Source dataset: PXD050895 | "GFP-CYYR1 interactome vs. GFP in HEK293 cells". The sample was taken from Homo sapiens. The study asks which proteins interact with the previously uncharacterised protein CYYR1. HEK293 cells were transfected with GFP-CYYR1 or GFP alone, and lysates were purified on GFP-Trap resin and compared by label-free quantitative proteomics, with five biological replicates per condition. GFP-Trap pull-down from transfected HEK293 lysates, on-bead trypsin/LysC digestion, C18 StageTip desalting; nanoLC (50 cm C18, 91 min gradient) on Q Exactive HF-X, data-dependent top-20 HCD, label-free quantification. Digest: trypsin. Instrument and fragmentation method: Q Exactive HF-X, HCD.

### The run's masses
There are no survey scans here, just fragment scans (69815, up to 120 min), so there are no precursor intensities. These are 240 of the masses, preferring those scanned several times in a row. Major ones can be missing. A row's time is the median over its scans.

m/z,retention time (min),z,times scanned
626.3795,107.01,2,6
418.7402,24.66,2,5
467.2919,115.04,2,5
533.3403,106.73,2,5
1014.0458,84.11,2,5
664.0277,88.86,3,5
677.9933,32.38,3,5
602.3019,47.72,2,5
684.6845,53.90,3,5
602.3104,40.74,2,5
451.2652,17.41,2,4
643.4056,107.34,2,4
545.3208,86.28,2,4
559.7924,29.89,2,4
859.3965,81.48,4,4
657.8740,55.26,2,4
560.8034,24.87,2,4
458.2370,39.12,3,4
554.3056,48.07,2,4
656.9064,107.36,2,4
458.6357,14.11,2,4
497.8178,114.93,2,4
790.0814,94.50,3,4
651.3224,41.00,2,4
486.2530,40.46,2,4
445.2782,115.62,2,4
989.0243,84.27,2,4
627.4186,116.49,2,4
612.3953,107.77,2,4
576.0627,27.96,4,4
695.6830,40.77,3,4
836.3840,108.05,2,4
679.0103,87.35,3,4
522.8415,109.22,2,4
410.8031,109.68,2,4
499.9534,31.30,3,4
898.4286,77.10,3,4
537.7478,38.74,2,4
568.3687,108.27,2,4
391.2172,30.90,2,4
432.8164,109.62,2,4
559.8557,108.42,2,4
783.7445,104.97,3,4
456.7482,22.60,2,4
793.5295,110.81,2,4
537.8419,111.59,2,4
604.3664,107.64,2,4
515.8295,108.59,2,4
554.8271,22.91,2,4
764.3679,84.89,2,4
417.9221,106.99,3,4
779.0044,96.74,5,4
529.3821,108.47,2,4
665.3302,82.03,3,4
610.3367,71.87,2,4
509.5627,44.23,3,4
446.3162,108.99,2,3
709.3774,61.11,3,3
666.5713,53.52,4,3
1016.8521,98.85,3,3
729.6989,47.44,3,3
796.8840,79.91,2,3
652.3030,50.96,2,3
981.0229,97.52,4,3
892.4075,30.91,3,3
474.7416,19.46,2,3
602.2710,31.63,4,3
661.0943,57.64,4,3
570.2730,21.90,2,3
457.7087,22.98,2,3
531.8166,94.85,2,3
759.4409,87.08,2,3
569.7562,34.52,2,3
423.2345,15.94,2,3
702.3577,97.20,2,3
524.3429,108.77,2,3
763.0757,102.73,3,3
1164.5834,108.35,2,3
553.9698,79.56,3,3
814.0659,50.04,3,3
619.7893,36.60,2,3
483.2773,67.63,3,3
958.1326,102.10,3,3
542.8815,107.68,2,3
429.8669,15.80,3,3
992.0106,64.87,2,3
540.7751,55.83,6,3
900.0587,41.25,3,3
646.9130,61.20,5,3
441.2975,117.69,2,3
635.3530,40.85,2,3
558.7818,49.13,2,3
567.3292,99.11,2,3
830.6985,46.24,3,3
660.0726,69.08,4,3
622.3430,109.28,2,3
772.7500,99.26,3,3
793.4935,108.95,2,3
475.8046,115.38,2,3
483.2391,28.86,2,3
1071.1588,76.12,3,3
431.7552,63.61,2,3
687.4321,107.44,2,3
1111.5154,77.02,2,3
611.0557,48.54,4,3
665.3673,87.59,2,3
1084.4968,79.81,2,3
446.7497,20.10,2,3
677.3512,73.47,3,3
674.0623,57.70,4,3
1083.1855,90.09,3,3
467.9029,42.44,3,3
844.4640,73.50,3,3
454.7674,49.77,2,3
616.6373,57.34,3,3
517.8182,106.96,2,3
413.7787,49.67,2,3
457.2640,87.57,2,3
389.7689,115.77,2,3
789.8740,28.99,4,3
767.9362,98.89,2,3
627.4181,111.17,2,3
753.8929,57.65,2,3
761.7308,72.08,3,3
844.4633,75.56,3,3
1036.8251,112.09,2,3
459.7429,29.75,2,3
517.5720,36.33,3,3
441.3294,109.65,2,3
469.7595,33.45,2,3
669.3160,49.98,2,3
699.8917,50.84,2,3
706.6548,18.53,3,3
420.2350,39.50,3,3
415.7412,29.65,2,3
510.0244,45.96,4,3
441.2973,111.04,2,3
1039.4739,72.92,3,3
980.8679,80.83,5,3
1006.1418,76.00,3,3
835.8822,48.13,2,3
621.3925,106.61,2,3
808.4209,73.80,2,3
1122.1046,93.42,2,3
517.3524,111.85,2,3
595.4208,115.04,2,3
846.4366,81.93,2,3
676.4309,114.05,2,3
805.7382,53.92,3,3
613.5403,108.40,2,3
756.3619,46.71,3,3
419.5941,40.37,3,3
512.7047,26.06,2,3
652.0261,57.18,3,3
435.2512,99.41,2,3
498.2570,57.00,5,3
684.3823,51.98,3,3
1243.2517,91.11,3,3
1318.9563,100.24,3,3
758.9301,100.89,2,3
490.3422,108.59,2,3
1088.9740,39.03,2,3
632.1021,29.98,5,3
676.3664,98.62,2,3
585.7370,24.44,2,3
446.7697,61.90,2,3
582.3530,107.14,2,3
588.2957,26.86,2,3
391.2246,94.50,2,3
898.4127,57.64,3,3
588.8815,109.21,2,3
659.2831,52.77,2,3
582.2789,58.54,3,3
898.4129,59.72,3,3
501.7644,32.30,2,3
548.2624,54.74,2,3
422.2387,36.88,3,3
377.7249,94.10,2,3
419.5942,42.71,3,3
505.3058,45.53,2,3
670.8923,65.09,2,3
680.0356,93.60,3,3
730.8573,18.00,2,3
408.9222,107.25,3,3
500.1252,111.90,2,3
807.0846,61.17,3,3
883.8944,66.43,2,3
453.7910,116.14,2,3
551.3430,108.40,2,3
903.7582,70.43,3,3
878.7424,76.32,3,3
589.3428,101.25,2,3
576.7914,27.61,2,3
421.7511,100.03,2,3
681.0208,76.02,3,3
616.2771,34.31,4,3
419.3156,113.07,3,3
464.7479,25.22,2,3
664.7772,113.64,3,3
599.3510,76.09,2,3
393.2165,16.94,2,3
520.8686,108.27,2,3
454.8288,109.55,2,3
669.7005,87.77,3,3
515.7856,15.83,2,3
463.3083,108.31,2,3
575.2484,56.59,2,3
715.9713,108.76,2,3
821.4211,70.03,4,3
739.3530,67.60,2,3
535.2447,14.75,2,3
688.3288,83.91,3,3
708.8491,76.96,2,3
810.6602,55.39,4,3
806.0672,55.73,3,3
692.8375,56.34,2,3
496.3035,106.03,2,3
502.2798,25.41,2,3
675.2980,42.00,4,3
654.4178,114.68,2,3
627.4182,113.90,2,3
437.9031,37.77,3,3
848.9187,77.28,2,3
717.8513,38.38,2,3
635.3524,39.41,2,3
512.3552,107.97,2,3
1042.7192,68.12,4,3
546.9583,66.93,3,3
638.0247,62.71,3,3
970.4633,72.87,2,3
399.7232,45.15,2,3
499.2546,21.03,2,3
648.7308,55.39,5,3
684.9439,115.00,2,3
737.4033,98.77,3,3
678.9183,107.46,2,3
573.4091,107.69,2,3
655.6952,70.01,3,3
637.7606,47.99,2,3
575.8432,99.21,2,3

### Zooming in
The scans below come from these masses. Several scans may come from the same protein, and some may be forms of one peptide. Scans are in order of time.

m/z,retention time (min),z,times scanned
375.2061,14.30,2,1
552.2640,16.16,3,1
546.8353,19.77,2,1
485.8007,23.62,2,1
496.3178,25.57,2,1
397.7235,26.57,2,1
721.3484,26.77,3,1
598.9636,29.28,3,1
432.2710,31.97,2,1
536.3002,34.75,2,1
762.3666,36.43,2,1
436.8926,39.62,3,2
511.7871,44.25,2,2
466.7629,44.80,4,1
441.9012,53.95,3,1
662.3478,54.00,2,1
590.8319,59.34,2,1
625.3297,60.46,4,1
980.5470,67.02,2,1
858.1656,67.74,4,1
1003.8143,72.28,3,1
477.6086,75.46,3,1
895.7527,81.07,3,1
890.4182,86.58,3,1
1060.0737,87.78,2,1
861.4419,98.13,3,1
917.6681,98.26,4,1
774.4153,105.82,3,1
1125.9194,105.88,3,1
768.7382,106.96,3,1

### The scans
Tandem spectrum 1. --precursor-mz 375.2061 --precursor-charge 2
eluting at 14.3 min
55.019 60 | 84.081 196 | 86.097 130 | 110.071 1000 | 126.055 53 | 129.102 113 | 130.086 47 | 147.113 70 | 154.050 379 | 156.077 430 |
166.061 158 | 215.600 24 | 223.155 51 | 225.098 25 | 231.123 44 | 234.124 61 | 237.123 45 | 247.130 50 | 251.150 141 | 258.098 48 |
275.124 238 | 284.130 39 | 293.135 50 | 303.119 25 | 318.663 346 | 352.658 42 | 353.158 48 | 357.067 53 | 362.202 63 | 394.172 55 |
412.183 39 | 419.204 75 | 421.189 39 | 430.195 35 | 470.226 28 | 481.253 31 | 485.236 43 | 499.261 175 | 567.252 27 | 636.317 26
Hits:
* IHHSGAK	firm, 99%
From: T-complex protein 1 subunit eta (CCT7, Q99832)
Fragment matches: immonium K-NH3 (84.08), immonium L/I (86.10), immonium H (110.07), y1-H2O (129.10), y1-NH3 (130.09), y1 (147.11), a2 (223.16), internal HS (225.10), internal HH-CO (247.13), b2 (251.15), internal HH (275.12), y6++ (318.66), internal HSGA (353.16), y4 (362.20), y5-H2O (481.25), y5 (499.26), y6 (636.32)

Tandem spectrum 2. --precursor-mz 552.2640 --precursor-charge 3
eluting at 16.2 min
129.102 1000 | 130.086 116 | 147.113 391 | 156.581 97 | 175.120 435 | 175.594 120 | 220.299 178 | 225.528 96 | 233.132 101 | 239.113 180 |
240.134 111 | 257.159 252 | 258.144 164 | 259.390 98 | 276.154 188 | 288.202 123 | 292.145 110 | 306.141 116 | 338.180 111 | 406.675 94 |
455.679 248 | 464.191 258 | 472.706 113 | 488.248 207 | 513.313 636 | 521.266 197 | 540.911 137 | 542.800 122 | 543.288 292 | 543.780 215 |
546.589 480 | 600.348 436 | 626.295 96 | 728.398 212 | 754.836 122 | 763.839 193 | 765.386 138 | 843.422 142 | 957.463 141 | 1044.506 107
Hits:
* KEESHSNDQSPQIR	firm, 99%
From: Echinoderm microtubule-associated protein-like 4 (EML4, Q9HC35)
Fragment matches: y1 (175.12), b2-H2O (240.13), y4++ (257.16), b2 (258.14), y2 (288.20), b5++ (306.14), b7++ (406.68), b8-NH3++ (455.68), b8++ (464.19), y4 (513.31), prec-NH3+++ (546.59), y5 (600.35), y11-NH3++ (626.30), y6 (728.40), y13-H2O++ (754.84), y13++ (763.84), y7 (843.42), y8 (957.46), y9 (1044.51)

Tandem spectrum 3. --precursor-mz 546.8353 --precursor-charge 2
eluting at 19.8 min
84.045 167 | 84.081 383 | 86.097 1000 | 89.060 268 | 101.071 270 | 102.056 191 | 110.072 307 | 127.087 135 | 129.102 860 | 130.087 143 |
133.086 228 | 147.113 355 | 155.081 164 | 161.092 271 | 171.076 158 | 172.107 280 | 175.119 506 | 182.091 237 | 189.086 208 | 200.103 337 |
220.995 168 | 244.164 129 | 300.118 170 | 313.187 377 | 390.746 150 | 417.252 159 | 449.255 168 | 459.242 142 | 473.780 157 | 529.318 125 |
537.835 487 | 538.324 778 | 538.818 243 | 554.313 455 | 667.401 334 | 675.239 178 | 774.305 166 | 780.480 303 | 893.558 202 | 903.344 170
Hits:
* QALLIHNRK	firm, 99%
From: NEDD4-like E3 ubiquitin-protein ligase WWP1 (WWP1, Q9H0M0)
Fragment matches: immonium Q-NH3 (84.05), immonium K-NH3 (84.08), immonium L/I (86.10), a1 (101.07), immonium H (110.07), y1-H2O (129.10), y1-NH3 (130.09), y1 (147.11), a2 (172.11), b2-H2O (182.09), b2 (200.10), b3 (313.19), y6++ (390.75), y3 (417.25), b8++ (473.78), prec-H2O++ (537.84), prec-NH3++ (538.32), y4 (554.31), y5 (667.40), y6 (780.48), y7 (893.56)

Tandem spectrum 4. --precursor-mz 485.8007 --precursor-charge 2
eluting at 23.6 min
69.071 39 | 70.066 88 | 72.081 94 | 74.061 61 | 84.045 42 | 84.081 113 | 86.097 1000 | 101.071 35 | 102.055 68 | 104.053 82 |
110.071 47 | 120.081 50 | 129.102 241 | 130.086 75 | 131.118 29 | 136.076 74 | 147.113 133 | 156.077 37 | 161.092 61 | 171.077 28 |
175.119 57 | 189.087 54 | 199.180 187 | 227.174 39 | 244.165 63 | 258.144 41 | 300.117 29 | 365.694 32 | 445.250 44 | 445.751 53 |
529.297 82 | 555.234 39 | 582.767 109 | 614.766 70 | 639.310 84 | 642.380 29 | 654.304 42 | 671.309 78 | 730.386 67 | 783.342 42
Hits:
* LSKIPSTPK	firm, 99%
From: Echinoderm microtubule-associated protein-like 4 (EML4, Q9HC35)
Fragment matches: immonium P (70.07), immonium T (74.06), immonium K-NH3 (84.08), immonium L/I (86.10), y1-H2O (129.10), y1-NH3 (130.09), y1 (147.11), internal ST-CO (161.09), internal ST-H2O (171.08), internal ST (189.09), y2 (244.17), y5 (529.30), y6 (642.38)

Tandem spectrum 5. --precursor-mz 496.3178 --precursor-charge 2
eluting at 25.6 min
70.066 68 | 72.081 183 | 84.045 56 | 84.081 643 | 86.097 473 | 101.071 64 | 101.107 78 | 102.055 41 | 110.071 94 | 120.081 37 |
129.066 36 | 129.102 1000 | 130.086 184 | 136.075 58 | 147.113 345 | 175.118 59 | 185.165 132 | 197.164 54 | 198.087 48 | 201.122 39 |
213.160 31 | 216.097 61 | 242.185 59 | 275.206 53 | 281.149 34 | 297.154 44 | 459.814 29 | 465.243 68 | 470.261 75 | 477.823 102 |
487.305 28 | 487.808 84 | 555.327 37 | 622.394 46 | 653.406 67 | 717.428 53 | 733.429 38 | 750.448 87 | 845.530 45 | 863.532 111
Hits:
* KLQFSLKK	firm, 99%
From: Transcription factor BTF3 (BTF3, P20290)
Fragment matches: immonium Q-NH3 (84.05), immonium K-NH3 (84.08), immonium L/I (86.10), immonium Q (101.07), a1 (101.11), immonium F (120.08), y1-H2O (129.10), y1-NH3 (130.09), y1 (147.11), b2 (242.19), y2 (275.21), prec-NH3++ (487.81), y5 (622.39), b6 (717.43), y6-NH3 (733.43), y6 (750.45), b7 (845.53), y7 (863.53)

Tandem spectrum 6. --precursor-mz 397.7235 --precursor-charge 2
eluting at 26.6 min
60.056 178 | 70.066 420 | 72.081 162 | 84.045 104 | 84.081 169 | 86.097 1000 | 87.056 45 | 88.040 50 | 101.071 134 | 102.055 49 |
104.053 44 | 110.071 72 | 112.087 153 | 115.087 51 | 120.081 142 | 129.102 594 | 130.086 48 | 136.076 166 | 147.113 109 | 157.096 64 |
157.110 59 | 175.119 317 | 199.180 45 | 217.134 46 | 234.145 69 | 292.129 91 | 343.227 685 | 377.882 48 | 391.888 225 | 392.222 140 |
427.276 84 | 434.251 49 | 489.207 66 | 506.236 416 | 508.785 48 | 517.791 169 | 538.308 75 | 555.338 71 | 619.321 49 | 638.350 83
Hits:
* GVYQISK	good, 85%
From: Echinoderm microtubule-associated protein-like 4 (EML4, Q9HC35)
Fragment matches: immonium V (72.08), immonium Q-NH3 (84.05), immonium K-NH3 (84.08), immonium L/I (86.10), immonium Q (101.07), a2 (129.10), y1-NH3 (130.09), immonium Y (136.08), y1 (147.11), b2 (157.10), y2 (234.15), y5 (638.35)

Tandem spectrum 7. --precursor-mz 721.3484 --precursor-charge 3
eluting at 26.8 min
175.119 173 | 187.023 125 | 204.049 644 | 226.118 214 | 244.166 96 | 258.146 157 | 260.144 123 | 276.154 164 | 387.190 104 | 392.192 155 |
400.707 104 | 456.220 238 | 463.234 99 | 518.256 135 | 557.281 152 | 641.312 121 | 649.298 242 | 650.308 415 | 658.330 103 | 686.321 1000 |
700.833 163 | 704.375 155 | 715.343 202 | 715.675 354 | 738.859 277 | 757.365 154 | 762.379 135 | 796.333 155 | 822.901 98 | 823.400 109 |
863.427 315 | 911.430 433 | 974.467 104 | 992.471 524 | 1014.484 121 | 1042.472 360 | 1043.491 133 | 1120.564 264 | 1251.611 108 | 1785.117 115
Hits:
* GGTRGQEPQMKETIMNQEK	firm, 99%
From: Transcription factor BTF3 (BTF3, P20290)
Fragment matches: internal PQ (226.12), y2-H2O (258.15), internal MK (260.14), y2 (276.15), y3-NH3 (387.19), b8++ (392.19), b9++ (456.22), y4 (518.26), b6 (557.28), y5 (649.30), b12++ (650.31), a7 (658.33), b7 (686.32), b13++ (700.83), prec-H2O+++ (715.34), prec-NH3+++ (715.68), y12++ (738.86), b14++ (757.37), y6 (762.38), b15++ (822.90), b15++ isotope (823.40), y7 (863.43), b9 (911.43), y8-H2O (974.47), y8 (992.47), a10 (1014.48), b10 (1042.47), y9 (1120.56), y10 (1251.61)

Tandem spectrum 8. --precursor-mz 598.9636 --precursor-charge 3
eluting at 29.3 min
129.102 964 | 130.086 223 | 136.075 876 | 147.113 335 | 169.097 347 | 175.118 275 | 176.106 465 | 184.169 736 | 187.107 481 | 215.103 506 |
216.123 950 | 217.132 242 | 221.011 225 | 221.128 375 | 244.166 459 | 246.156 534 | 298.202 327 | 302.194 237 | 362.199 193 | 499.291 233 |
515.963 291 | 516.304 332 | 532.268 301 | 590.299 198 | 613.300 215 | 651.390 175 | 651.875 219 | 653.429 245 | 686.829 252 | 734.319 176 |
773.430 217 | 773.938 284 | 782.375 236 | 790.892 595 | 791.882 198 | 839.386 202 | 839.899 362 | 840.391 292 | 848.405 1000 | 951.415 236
Hits:
* VDSTDRVYFVNHNTK	good, 90%
From: NEDD4-like E3 ubiquitin-protein ligase WWP1 (WWP1, Q9H0M0)
Fragment matches: y1-H2O (129.10), y1-NH3 (130.09), immonium Y (136.08), y1 (147.11), a2 (187.11), b2 (215.10), y3 (362.20), y5 (613.30), y13-NH3++ (782.38), y13++ (790.89), y14-H2O++ (839.39), y14-NH3++ (839.90), y14++ (848.41)

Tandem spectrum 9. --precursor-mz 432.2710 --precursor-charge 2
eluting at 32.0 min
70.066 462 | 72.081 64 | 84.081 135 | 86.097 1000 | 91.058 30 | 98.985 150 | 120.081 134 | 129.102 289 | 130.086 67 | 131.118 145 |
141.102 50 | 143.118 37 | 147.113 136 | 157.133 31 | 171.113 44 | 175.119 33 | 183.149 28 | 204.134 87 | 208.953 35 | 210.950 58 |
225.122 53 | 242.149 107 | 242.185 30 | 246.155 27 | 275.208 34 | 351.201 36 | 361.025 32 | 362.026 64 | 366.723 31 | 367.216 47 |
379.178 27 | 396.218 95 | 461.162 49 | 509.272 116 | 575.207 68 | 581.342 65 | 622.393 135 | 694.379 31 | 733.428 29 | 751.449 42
Relative to scan 5, the neutral mass is about 128.09 Da lighter. The peaks in common include that scan's y1, y2 and y5.
Hits:
* LQFSLKK	good, 90%
From: Transcription factor BTF3 (BTF3, P20290)
Fragment matches: immonium K-NH3 (84.08), immonium L/I (86.10), immonium F (120.08), y1-H2O (129.10), y1-NH3 (130.09), y1 (147.11), b2-NH3 (225.12), b2 (242.15), internal LK (242.19), y2 (275.21), y6-H2O++ (366.72), y6-NH3++ (367.22), y5 (622.39), y6-NH3 (733.43)

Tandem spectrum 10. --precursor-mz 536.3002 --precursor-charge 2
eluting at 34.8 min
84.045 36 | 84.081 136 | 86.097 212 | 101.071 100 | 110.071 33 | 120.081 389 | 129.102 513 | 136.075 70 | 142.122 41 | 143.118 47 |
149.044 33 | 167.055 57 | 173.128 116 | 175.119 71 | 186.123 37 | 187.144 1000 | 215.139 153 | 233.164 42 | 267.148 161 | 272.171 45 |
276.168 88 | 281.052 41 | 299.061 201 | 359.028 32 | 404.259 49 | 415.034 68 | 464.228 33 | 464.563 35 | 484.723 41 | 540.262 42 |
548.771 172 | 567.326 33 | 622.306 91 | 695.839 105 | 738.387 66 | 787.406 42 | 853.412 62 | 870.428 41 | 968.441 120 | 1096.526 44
Hits:
* VGKDTWLPR	good, 90%
From: NEDD4-like E3 ubiquitin-protein ligase WWP1 (WWP1, Q9H0M0)
Fragment matches: immonium K-NH3 (84.08), immonium L/I (86.10), a2 (129.10), y1 (175.12), y2 (272.17), y6 (787.41)
Probably co-isolated: TIFFKDDGNYKTR, charge 3, m/z 535.61; its peaks: b2 (215.14), y2 (276.17), y3 (404.26), y4 (567.33), y6 (738.39), y7 (853.41), y8 (968.44)

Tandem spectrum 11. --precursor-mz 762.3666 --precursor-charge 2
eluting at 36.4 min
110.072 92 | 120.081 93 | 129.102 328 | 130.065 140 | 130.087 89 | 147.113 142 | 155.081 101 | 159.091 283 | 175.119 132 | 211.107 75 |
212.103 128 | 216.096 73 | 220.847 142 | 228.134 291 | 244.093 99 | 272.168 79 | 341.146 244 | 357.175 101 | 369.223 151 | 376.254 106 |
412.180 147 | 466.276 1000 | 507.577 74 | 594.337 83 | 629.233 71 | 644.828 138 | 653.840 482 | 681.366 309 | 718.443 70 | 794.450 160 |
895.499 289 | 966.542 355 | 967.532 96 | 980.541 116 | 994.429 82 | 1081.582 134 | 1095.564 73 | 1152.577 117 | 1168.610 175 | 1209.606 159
Hits:
* GGCPGGEATLSQPPPR	firm, 99%
From: Transcription factor BTF3 (BTF3, P20290)
Fragment matches: internal PG (155.08), y1 (175.12), internal PGG (212.10), internal SQ (216.10), internal GGE (244.09), y2 (272.17), internal PGGE (341.15), y3 (369.22), internal PGGEA (412.18), y4 (466.28), y5 (594.34), b8 (629.23), y13-H2O++ (644.83), y13++ (653.84), y6 (681.37), y7 (794.45), y8 (895.50), y9 (966.54)
Probably co-isolated: LNESTFDTQITKK, charge 2, m/z 762.90; its peaks: y1 (147.11), b2 (228.13), b3 (357.18), y3 (376.25), y6 (718.44), y8 (980.54), y9 (1081.58)

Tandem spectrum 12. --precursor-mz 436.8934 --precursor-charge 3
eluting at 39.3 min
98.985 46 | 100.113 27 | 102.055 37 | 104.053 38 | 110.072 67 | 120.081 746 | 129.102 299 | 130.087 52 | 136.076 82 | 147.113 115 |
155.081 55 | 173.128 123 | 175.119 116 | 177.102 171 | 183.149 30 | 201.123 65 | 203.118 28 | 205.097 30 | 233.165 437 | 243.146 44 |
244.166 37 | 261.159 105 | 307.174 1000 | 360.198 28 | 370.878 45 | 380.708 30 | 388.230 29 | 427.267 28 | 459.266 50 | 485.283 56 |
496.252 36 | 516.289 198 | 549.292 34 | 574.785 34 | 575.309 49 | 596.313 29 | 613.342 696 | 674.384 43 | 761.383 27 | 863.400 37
Hits:
* GFLKEEDLTEK	firm, 99%
From: Cystathionine beta-synthase (CBS, P35520)
Fragment matches: immonium E (102.06), immonium F (120.08), y1-H2O (129.10), y1-NH3 (130.09), y1 (147.11), a2 (177.10), b2 (205.10), y8++ (496.25), b5 (575.31), y7 (863.40)

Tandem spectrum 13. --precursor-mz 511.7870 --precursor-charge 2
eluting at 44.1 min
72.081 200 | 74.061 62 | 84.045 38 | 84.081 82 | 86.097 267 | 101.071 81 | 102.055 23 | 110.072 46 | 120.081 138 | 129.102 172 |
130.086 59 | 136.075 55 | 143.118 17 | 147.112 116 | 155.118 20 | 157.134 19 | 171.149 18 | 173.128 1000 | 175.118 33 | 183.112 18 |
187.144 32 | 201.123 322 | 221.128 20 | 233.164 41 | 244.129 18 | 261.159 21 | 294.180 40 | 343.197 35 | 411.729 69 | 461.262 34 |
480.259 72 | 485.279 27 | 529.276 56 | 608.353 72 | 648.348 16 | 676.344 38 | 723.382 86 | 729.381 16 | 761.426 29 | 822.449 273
Hits:
* TVVDKWFK	firm, 99%
From: Cystathionine beta-synthase (CBS, P35520)
Fragment matches: immonium V (72.08), a1 (74.06), immonium K-NH3 (84.08), immonium F (120.08), y1-H2O (129.10), y1-NH3 (130.09), y1 (147.11), a2 (173.13), b2-H2O (183.11), b2 (201.12), internal DK (244.13), y2 (294.18), internal VDK (343.20), y6++ (411.73), y7++ (461.26), y3 (480.26), internal VDKW (529.28), y4 (608.35), y5 (723.38), y6 (822.45)

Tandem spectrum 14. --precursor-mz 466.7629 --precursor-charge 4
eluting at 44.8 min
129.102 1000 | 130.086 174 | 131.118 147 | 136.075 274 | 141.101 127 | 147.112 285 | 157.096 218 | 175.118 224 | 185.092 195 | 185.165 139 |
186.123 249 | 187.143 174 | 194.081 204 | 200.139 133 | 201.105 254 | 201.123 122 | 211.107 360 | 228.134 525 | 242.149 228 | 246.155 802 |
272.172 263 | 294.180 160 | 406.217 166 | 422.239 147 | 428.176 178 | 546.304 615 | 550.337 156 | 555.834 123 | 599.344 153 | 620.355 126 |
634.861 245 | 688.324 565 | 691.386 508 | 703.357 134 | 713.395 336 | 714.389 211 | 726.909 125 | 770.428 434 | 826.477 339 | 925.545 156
Hits:
* VQPSDQVGKVIYKQFK	firm, 99%
From: Cystathionine beta-synthase (CBS, P35520)
Fragment matches: y1-H2O (129.10), y1-NH3 (130.09), immonium Y (136.08), y1 (147.11), a2 (200.14), b2-NH3 (211.11), b2 (228.13), y2 (294.18), y3 (422.24), internal QPSD (428.18), y14+++ (546.30), y4 (550.34), y9++ (555.83), y5 (713.40), y12++ (726.91), y13++ (770.43), y6 (826.48), y7 (925.55)

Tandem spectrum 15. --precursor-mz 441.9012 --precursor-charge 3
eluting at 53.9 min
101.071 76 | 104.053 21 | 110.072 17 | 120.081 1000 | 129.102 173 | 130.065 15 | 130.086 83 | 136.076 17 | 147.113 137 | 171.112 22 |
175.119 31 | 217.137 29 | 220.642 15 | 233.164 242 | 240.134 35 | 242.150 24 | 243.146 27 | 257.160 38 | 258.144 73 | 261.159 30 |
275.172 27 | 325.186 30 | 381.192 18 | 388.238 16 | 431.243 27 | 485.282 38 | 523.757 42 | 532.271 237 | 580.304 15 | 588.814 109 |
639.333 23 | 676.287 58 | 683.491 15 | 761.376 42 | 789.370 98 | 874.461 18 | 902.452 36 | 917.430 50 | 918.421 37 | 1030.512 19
Hits:
* FLSDRWMLQK	firm, 99%
From: Cystathionine beta-synthase (CBS, P35520)
Fragment matches: immonium Q (101.07), immonium M (104.05), immonium F (120.08), y1-H2O (129.10), y1-NH3 (130.09), y1 (147.11), a2 (233.16), internal LQ (242.15), y2-H2O (257.16), y2-NH3 (258.14), b2 (261.16), y2 (275.17), y6++ (431.24), y8-NH3++ (523.76), y8++ (532.27), y9-NH3++ (580.30), y9++ (588.81), b7-H2O (918.42)

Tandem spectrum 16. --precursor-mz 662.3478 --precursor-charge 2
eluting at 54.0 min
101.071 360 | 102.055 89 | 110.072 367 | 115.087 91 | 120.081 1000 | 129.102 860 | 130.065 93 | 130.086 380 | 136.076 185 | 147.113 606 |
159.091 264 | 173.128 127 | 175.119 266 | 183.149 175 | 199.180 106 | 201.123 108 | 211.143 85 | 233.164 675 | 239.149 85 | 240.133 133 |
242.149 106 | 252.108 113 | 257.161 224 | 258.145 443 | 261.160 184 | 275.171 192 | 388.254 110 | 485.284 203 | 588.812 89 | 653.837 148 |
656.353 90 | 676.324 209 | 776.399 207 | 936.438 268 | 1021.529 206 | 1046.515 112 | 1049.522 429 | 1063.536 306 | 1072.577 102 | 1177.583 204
Same neutral mass as scan 15, at another charge and at about the same time. Recurring here: scan 15's b2, y1, y2 and y9++.
Hits:
* FLSDRWMLQK	firm, 99%
From: Cystathionine beta-synthase (CBS, P35520)
Fragment matches: immonium Q (101.07), immonium F (120.08), y1-H2O (129.10), y1-NH3 (130.09), y1 (147.11), immonium W (159.09), internal LS-CO (173.13), internal LS (201.12), a2 (233.16), internal LQ (242.15), y2-H2O (257.16), y2-NH3 (258.15), b2 (261.16), y2 (275.17), y3 (388.25), y9++ (588.81), prec-NH3++ (653.84), b7 (936.44), a8 (1021.53), y8-NH3 (1046.52), b8 (1049.52), y8 (1063.54), b9 (1177.58)

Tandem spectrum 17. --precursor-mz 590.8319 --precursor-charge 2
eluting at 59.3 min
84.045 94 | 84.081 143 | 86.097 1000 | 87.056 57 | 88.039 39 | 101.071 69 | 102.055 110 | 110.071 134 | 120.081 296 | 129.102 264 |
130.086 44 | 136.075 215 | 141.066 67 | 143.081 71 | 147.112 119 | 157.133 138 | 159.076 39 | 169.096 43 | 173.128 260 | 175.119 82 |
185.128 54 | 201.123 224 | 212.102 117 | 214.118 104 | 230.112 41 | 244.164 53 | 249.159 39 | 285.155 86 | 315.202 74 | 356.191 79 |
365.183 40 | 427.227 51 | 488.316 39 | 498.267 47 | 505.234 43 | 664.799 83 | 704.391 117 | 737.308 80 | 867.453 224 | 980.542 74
Hits:
* SLIYTDTLVR	firm, 99%
From: Isoform 2 of NHS-like protein 1 (NHSL1, Q5SYE7-2)
Fragment matches: immonium L/I (86.10), immonium D (88.04), immonium Y (136.08), a2 (173.13), y1 (175.12), b2 (201.12), y4 (488.32), y6 (704.39), y7 (867.45), y8 (980.54)

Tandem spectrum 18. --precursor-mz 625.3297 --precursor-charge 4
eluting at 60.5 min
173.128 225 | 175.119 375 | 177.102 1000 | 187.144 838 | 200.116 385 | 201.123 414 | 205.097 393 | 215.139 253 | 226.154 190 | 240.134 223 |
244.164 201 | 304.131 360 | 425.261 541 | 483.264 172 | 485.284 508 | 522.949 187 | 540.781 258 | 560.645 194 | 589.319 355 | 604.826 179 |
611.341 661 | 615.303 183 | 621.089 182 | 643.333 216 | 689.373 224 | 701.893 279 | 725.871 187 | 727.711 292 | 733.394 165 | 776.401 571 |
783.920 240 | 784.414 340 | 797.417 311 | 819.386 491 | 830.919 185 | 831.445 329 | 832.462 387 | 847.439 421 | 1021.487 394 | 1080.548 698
Hits:
* GFLKEEDLTEKKPWWWHLR	firm, 99%
From: Cystathionine beta-synthase (CBS, P35520)
Fragment matches: y1 (175.12), a2 (177.10), internal LT-CO (187.14), b2 (205.10), internal LT (215.14), internal KP (226.15), y3 (425.26), y11+++ (522.95), y7++ (540.78), y12+++ (560.65), y8++ (604.83), y4 (611.34), y16+++ (727.71), y10++ (733.39), y11++ (783.92), y5 (797.42), b7 (819.39), y7 (1080.55)

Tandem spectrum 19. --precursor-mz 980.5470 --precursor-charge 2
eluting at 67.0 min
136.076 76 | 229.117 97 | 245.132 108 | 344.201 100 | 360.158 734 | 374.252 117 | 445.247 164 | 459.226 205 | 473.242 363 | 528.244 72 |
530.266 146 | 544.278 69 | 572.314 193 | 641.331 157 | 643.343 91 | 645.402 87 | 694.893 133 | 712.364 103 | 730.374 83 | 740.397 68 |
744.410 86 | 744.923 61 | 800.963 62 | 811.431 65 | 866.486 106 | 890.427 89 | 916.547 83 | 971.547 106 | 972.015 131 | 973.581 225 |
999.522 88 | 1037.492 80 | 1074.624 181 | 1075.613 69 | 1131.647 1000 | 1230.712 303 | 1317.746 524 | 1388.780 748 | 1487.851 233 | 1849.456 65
Hits:
* LDMLVASVGTGGTITGIARK	firm, 99%
From: Cystathionine beta-synthase (CBS, P35520)
Fragment matches: b2 (229.12), internal ML (245.13), internal MLV (344.20), b3 (360.16), y3 (374.25), a4 (445.25), internal DMLV (459.23), b4 (473.24), b5 (572.31), b6 (643.34), y6 (645.40), y15++ (694.89), b7-H2O (712.36), b7 (730.37), y17++ (800.96), b8-H2O (811.43), y18++ (866.49), y9 (916.55), prec-H2O++ (971.55), y10 (973.58), y11 (1074.62), y12 (1131.65), y13 (1230.71), y14 (1317.75), y15 (1388.78), y16 (1487.85)

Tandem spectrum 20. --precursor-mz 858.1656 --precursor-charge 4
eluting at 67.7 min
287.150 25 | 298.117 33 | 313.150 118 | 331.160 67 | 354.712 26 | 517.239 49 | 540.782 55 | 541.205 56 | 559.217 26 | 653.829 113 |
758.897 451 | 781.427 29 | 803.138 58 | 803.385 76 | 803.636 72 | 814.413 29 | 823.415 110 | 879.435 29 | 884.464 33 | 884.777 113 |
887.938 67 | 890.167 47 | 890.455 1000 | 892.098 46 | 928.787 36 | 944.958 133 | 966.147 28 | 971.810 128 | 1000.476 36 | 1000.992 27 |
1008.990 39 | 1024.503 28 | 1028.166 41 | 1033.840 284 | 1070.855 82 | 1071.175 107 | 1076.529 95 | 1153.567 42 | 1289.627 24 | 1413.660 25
Hits:
* TTQWEDPRTQGLQNEEPLPEGWEIRYTR	good, 90%
From: NEDD4-like E3 ubiquitin-protein ligase WWP1 (WWP1, Q9H0M0)
Fragment matches: b3-H2O (313.15), b3 (331.16), y5++ (354.71), b4 (517.24), y8++ (540.78), internal QWED (559.22), y10++ (653.83), y12++ (758.90), y13-H2O++ (814.41), y13++ (823.42), y14-NH3++ (879.44), y14++ (887.94), y22+++ (890.46), y23+++ (928.79), y15++ (944.96), y24+++ (971.81), y16-NH3++ (1000.48), y16++ (1008.99), y25+++ (1033.84), y26+++ (1076.53), y10-NH3 (1289.63), b12 (1413.66)

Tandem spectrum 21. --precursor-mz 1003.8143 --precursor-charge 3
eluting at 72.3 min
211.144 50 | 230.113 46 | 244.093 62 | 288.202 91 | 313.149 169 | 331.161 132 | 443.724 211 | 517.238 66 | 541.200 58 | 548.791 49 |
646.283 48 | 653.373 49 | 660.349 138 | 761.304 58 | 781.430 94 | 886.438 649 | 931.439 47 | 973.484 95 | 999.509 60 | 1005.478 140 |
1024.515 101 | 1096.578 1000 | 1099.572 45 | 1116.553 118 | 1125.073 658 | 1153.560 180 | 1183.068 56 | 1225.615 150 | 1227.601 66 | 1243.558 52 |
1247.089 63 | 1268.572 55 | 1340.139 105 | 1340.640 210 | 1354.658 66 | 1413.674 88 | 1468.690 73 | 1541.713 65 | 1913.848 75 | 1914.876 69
Relative to scan 20, the neutral mass is about 420.21 Da lighter. The peaks in common include scan 20's b3, b4 and b12. Shifted by that mass, divided by the ion's charge: that scan's y10++ to 443.72 (y7++ here), y12++ to 548.79 (y9++ here).
Hits:
* TTQWEDPRTQGLQNEEPLPEGWEIR	firm, 99%
From: NEDD4-like E3 ubiquitin-protein ligase WWP1 (WWP1, Q9H0M0)
Fragment matches: internal PL (211.14), internal TQ (230.11), internal NE (244.09), y2 (288.20), b3-H2O (313.15), b3 (331.16), y7++ (443.72), b4 (517.24), y9++ (548.79), b5 (646.28), internal PRTQGL (653.37), y5 (660.35), b6 (761.30), y7 (886.44), y8 (999.51), y9 (1096.58), y19-NH3++ (1116.55), y19++ (1125.07), y10 (1225.62), b10 (1243.56), y21++ (1247.09), y22++ (1340.14), y22++ isotope (1340.64), y11 (1354.66), b12 (1413.67), y12 (1468.69), b13 (1541.71), b16 (1913.85)

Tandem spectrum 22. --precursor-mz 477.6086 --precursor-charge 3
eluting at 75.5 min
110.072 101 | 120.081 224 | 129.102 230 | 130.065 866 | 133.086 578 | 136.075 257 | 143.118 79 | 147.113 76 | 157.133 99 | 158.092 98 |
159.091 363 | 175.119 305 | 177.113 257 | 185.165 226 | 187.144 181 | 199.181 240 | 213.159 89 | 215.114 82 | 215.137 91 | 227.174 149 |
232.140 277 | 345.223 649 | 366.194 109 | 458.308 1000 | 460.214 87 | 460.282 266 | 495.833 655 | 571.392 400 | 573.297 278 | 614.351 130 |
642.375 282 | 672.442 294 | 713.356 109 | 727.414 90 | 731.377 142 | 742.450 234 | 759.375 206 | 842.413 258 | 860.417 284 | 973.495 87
Hits:
* SSRELWTILLGR	firm, 99%
From: Nucleoporin NUP188 (NUP188, Q5SRE5)
Fragment matches: y1-NH3 (158.09), immonium W (159.09), y1 (175.12), internal TI-CO (187.14), internal IL-CO (199.18), y2-NH3 (215.11), internal TI (215.14), internal IL (227.17), y2 (232.14), y3 (345.22), y4 (458.31), b4 (460.21), y5 (571.39), b5 (573.30), y6 (672.44), a6 (731.38), b6 (759.38), b7-H2O (842.41), b7 (860.42)

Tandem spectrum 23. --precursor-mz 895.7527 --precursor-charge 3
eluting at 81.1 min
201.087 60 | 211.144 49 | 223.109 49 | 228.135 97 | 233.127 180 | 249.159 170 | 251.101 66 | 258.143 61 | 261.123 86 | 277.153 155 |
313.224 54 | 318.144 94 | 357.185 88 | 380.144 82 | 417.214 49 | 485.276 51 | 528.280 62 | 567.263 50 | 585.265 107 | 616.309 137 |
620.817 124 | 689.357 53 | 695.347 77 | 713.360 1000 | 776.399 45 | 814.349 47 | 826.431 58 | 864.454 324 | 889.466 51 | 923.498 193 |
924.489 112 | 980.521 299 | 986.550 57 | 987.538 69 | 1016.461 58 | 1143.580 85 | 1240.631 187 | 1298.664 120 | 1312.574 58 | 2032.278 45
Hits:
* YLYSASM(+15.99)LAAENDPYGPLPPGWEK	good, 90%
From: NEDD4-like E3 ubiquitin-protein ligase WWP1 (WWP1, Q9H0M0)
Fragment matches: internal AE (201.09), internal PL (211.14), y3-NH3++ (223.11), internal PY-CO (233.13), a2 (249.16), internal YS (251.10), y2-H2O (258.14), internal PY (261.12), b2 (277.15), internal PYG (318.14), y6++ (357.19), internal PYGPL (528.28), y5 (616.31), y11++ (620.82), y6-H2O (695.35), y6 (713.36), b7-H2O (814.35), y7 (826.43), y8 (923.50), y9 (980.52), b9 (1016.46), y10 (1143.58), y11 (1240.63), b12-H2O (1312.57)

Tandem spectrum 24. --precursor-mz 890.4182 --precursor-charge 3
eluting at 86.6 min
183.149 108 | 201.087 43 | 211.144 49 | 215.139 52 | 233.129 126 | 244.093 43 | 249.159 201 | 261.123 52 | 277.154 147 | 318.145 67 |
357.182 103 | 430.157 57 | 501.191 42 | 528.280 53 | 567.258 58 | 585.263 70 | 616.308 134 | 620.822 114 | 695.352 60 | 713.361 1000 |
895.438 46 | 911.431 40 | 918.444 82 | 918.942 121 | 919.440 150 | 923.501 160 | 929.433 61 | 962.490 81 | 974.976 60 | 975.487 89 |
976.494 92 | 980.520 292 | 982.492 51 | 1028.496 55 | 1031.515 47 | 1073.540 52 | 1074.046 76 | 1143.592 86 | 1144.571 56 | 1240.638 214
Relative to scan 23, this peptide measures about 16.00 Da lighter. The peaks in common include that scan's y5, y6, y6++, y8, y9, y10, y11 and y11++.
Hits:
* YLYSASMLAAENDPYGPLPPGWEK	good, 90%
From: NEDD4-like E3 ubiquitin-protein ligase WWP1 (WWP1, Q9H0M0)
Fragment matches: internal PL-CO (183.15), internal AE (201.09), internal PL (211.14), internal PY-CO (233.13), internal EN (244.09), a2 (249.16), internal PY (261.12), b2 (277.15), internal PYG (318.15), y6++ (357.18), internal AEND (430.16), internal PYGPL (528.28), internal PPGWE (567.26), y5 (616.31), y11++ (620.82), y6-H2O (695.35), y6 (713.36), b8-H2O (911.43), y17-H2O++ (918.44), y17-NH3++ (918.94), y17-NH3++ isotope (919.44), y8 (923.50), b8 (929.43), y9 (980.52), y10 (1143.59), y11 (1240.64)

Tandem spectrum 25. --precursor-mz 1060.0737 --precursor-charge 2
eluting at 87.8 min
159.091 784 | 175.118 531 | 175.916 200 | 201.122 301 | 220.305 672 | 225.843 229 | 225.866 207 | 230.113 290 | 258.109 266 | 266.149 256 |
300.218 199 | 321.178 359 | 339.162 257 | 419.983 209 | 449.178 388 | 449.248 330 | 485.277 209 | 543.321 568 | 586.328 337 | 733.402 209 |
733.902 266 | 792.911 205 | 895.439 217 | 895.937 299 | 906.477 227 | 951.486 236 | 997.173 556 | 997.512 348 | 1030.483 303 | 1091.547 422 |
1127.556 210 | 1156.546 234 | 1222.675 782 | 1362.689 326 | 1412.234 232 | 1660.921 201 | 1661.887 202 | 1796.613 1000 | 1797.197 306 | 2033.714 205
Hits: unidentified

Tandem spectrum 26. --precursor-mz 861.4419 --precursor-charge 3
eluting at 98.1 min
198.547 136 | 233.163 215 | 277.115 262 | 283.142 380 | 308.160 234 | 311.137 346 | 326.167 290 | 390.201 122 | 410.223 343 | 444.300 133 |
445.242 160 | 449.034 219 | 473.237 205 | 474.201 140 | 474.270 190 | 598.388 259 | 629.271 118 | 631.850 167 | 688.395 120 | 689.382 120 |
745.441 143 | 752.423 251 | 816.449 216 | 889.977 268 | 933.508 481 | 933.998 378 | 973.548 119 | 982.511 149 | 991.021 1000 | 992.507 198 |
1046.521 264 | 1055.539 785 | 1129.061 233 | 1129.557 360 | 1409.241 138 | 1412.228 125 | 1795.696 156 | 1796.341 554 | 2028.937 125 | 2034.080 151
Hits:
* (-17.03)-QTLFEDSFQQIMALKPYDLRR	firm, 99%
From: NEDD4-like E3 ubiquitin-protein ligase WWP1 (WWP1, Q9H0M0)
Fragment matches: internal FE (277.12), b3-H2O (308.16), b3 (326.17), internal LFE (390.20), y6++ (410.22), y3 (444.30), a4 (445.24), b4 (473.24), y7++ (474.27), y10++ (631.85), y11++ (688.40), y12++ (752.42), y13++ (816.45), y14++ (889.98), y15++ (933.51), y16-NH3++ (982.51), y16++ (991.02), y17-H2O++ (1046.52), y17++ (1055.54), y18++ (1129.06), y18++ isotope (1129.56)

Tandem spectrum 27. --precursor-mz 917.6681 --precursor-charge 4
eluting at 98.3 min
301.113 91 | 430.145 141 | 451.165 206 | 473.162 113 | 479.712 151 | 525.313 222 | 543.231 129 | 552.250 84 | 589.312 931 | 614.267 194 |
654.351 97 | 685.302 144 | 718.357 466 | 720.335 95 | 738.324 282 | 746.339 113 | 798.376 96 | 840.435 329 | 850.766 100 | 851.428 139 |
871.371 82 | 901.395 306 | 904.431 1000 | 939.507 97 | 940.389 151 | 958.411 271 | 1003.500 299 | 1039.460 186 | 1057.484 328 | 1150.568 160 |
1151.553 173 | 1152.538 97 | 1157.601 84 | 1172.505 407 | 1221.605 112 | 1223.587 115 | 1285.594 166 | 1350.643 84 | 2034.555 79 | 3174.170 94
Hits:
* HAQGGTWYGVDINNEDIADNFEAFVWEPAM(+15.99)VR	good, 90%
From: T-complex protein 1 subunit eta (CCT7, Q99832)
Fragment matches: internal ADN (301.11), internal NNED (473.16), b9++ (479.71), y5-CH4SO (525.31), b6 (552.25), y5 (589.31), y6-CH4SO (654.35), y6 (718.36), b7 (738.32), y7-CH4SO (840.44), b8 (901.40), y7 (904.43), y8-CH4SO (939.51), b9 (958.41), y8 (1003.50), b10-H2O (1039.46), b10 (1057.48), y9 (1150.57), y10-CH4SO (1157.60), b11 (1172.51), y10 (1221.61), b12 (1285.59), y11 (1350.64)

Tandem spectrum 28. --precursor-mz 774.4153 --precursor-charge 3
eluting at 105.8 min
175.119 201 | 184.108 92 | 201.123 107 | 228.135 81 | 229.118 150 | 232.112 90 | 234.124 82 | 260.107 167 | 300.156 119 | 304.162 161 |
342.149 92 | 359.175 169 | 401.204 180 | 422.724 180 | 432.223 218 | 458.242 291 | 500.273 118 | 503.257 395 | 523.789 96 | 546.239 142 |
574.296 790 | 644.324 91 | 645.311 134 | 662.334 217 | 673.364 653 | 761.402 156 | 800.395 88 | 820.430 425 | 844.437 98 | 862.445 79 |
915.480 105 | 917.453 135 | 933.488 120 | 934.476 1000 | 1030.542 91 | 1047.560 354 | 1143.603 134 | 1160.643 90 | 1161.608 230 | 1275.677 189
Hits:
* QMVFGVVTAIDLLNFVAAQER	firm, 99%
From: Cystathionine beta-synthase (CBS, P35520)
Fragment matches: y1 (175.12), internal VT (201.12), internal LN (228.14), internal ID (229.12), a2 (232.11), b2 (260.11), internal AID (300.16), y2 (304.16), b3-NH3 (342.15), b3 (359.18), internal TAID (401.20), y3 (432.22), y4 (503.26), b5-NH3 (546.24), y5 (574.30), b6-H2O (644.32), b6-NH3 (645.31), b6 (662.33), y6 (673.36), b7 (761.40), y7 (820.43), b8-H2O (844.44), b8 (862.45), b9-H2O (915.48), y8-NH3 (917.45), b9 (933.49), y8 (934.48), y9-NH3 (1030.54), y9 (1047.56), y10 (1160.64), b11 (1161.61), y11 (1275.68)

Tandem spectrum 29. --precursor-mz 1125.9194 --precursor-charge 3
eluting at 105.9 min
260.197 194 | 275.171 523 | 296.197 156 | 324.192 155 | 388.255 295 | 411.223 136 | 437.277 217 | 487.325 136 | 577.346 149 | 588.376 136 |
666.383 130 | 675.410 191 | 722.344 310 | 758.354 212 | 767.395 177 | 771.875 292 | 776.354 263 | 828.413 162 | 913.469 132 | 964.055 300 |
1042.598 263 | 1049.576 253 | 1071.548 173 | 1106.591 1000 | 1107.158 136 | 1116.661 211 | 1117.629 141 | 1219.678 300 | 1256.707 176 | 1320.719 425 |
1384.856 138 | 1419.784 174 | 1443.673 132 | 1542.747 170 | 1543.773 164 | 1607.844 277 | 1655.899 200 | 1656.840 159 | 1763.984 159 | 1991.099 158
Hits:
* EKGFDQAPVVDEAGVILGMVTLGNM(+15.99)LSSLLAGK	firm, 99%
From: Cystathionine beta-synthase (CBS, P35520)
Fragment matches: y3 (275.17), internal PVV (296.20), y4 (388.26), internal PVVD (411.22), y6 (588.38), y7 (675.41), b14++ (722.34), b7-H2O (758.35), y15-NH3++ (767.40), b15++ (771.88), b7 (776.35), b16++ (828.41), b18++ (913.47), y10 (1049.58), b10 (1071.55), y11 (1106.59), y12 (1219.68), y13 (1320.72), y14 (1419.78), b14 (1443.67), b15 (1542.75), y16 (1607.84)

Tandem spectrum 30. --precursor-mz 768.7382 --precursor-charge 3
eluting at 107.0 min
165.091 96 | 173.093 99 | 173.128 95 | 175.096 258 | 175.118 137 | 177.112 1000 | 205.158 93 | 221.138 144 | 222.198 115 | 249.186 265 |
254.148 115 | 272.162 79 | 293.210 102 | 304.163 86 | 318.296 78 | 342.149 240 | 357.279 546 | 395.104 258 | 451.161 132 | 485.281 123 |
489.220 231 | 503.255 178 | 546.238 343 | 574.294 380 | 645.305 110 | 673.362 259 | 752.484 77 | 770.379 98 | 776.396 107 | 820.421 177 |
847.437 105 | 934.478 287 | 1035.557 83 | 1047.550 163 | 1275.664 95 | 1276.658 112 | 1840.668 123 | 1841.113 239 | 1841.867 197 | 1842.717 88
Against scan 28, this peptide measures about 17.03 Da lighter. The peaks in common include that scan's y2, y4, y5, y6, y7, y8, y9 and y11. Shifted by that mass: that scan's b3 to 342.15, b6 to 645.31.
Hits:
* (-17.03)-QMVFGVVTAIDLLNFVAAQER	firm, 99%
From: Cystathionine beta-synthase (CBS, P35520)
Fragment matches: y1 (175.12), internal VTA-H2O (254.15), internal VTA (272.16), y2 (304.16), b3 (342.15), b4 (489.22), y4 (503.26), b5 (546.24), y5 (574.29), b6 (645.31), y6 (673.36), y7 (820.42), y8 (934.48), y9 (1047.55), y11 (1275.66), y11 isotope (1276.66)

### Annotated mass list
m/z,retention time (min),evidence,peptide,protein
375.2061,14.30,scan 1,IHHSGAK,CCT7
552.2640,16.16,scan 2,KEESHSNDQSPQIR,EML4
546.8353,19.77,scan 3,QALLIHNRK,WWP1
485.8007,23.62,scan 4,LSKIPSTPK,EML4
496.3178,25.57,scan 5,KLQFSLKK,BTF3
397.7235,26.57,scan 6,GVYQISK,EML4
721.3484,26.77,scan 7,GGTRGQEPQMKETIMNQEK,BTF3
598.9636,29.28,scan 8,VDSTDRVYFVNHNTK,WWP1
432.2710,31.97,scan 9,LQFSLKK,BTF3
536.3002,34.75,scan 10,VGKDTWLPR,WWP1
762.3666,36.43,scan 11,GGCPGGEATLSQPPPR,BTF3
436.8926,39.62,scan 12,GFLKEEDLTEK,CBS
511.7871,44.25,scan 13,TVVDKWFK,CBS
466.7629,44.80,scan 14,VQPSDQVGKVIYKQFK,CBS
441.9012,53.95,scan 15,FLSDRWMLQK,CBS
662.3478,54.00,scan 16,FLSDRWMLQK,CBS
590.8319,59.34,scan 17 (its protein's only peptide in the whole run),SLIYTDTLVR,NHSL1 (rests on one peptide)
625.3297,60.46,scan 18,GFLKEEDLTEKKPWWWHLR,CBS
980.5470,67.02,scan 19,LDMLVASVGTGGTITGIARK,CBS
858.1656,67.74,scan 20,TTQWEDPRTQGLQNEEPLPEGWEIRYTR,WWP1
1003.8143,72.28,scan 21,TTQWEDPRTQGLQNEEPLPEGWEIR,WWP1
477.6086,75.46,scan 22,SSRELWTILLGR,NUP188
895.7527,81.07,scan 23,YLYSASM(+15.99)LAAENDPYGPLPPGWEK,WWP1
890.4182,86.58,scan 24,YLYSASMLAAENDPYGPLPPGWEK,WWP1
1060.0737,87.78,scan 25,not assigned,-
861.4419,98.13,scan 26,(-17.03)-QTLFEDSFQQIMALKPYDLRR,WWP1
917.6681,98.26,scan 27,HAQGGTWYGVDINNEDIADNFEAFVWEPAM(+15.99)VR,CCT7
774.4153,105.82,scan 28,QMVFGVVTAIDLLNFVAAQER,CBS
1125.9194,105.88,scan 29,EKGFDQAPVVDEAGVILGMVTLGNM(+15.99)LSSLLAGK,CBS
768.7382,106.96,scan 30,(-17.03)-QMVFGVVTAIDLLNFVAAQER,CBS

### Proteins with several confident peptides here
- Scans 1 and 27: 2 peptides of T-complex protein 1 subunit eta (CCT7, Q99832). These scans cover residues 281-287 and 468-499 of its 543 residues.
- Scans 2, 4 and 6: 3 peptides of Echinoderm microtubule-associated protein-like 4 (EML4, Q9HC35). These scans cover residues 129-142, 195-203 and 497-503 of its 981 residues.
- Scans 3, 8, 10, 20, 21, 23, 24 and 26: 7 peptides of NEDD4-like E3 ubiquitin-protein ligase WWP1 (WWP1, Q9H0M0). These scans cover residues 103-111, 441-464, 466-508, 574-594 and 878-886 of its 922 residues.
- Scans 5, 7, 9 and 11: 4 peptides of Transcription factor BTF3 (BTF3, P20290). These scans cover residues 20-54 and 87-94 of its 206 residues.
- Scans 12, 13, 14, 15, 16, 18, 19, 28, 29 and 30: 8 peptides of Cystathionine beta-synthase (CBS, P35520). These scans cover residues 248-267, 318-325, 385-413, 440-488 and 528-548 of its 551 residues.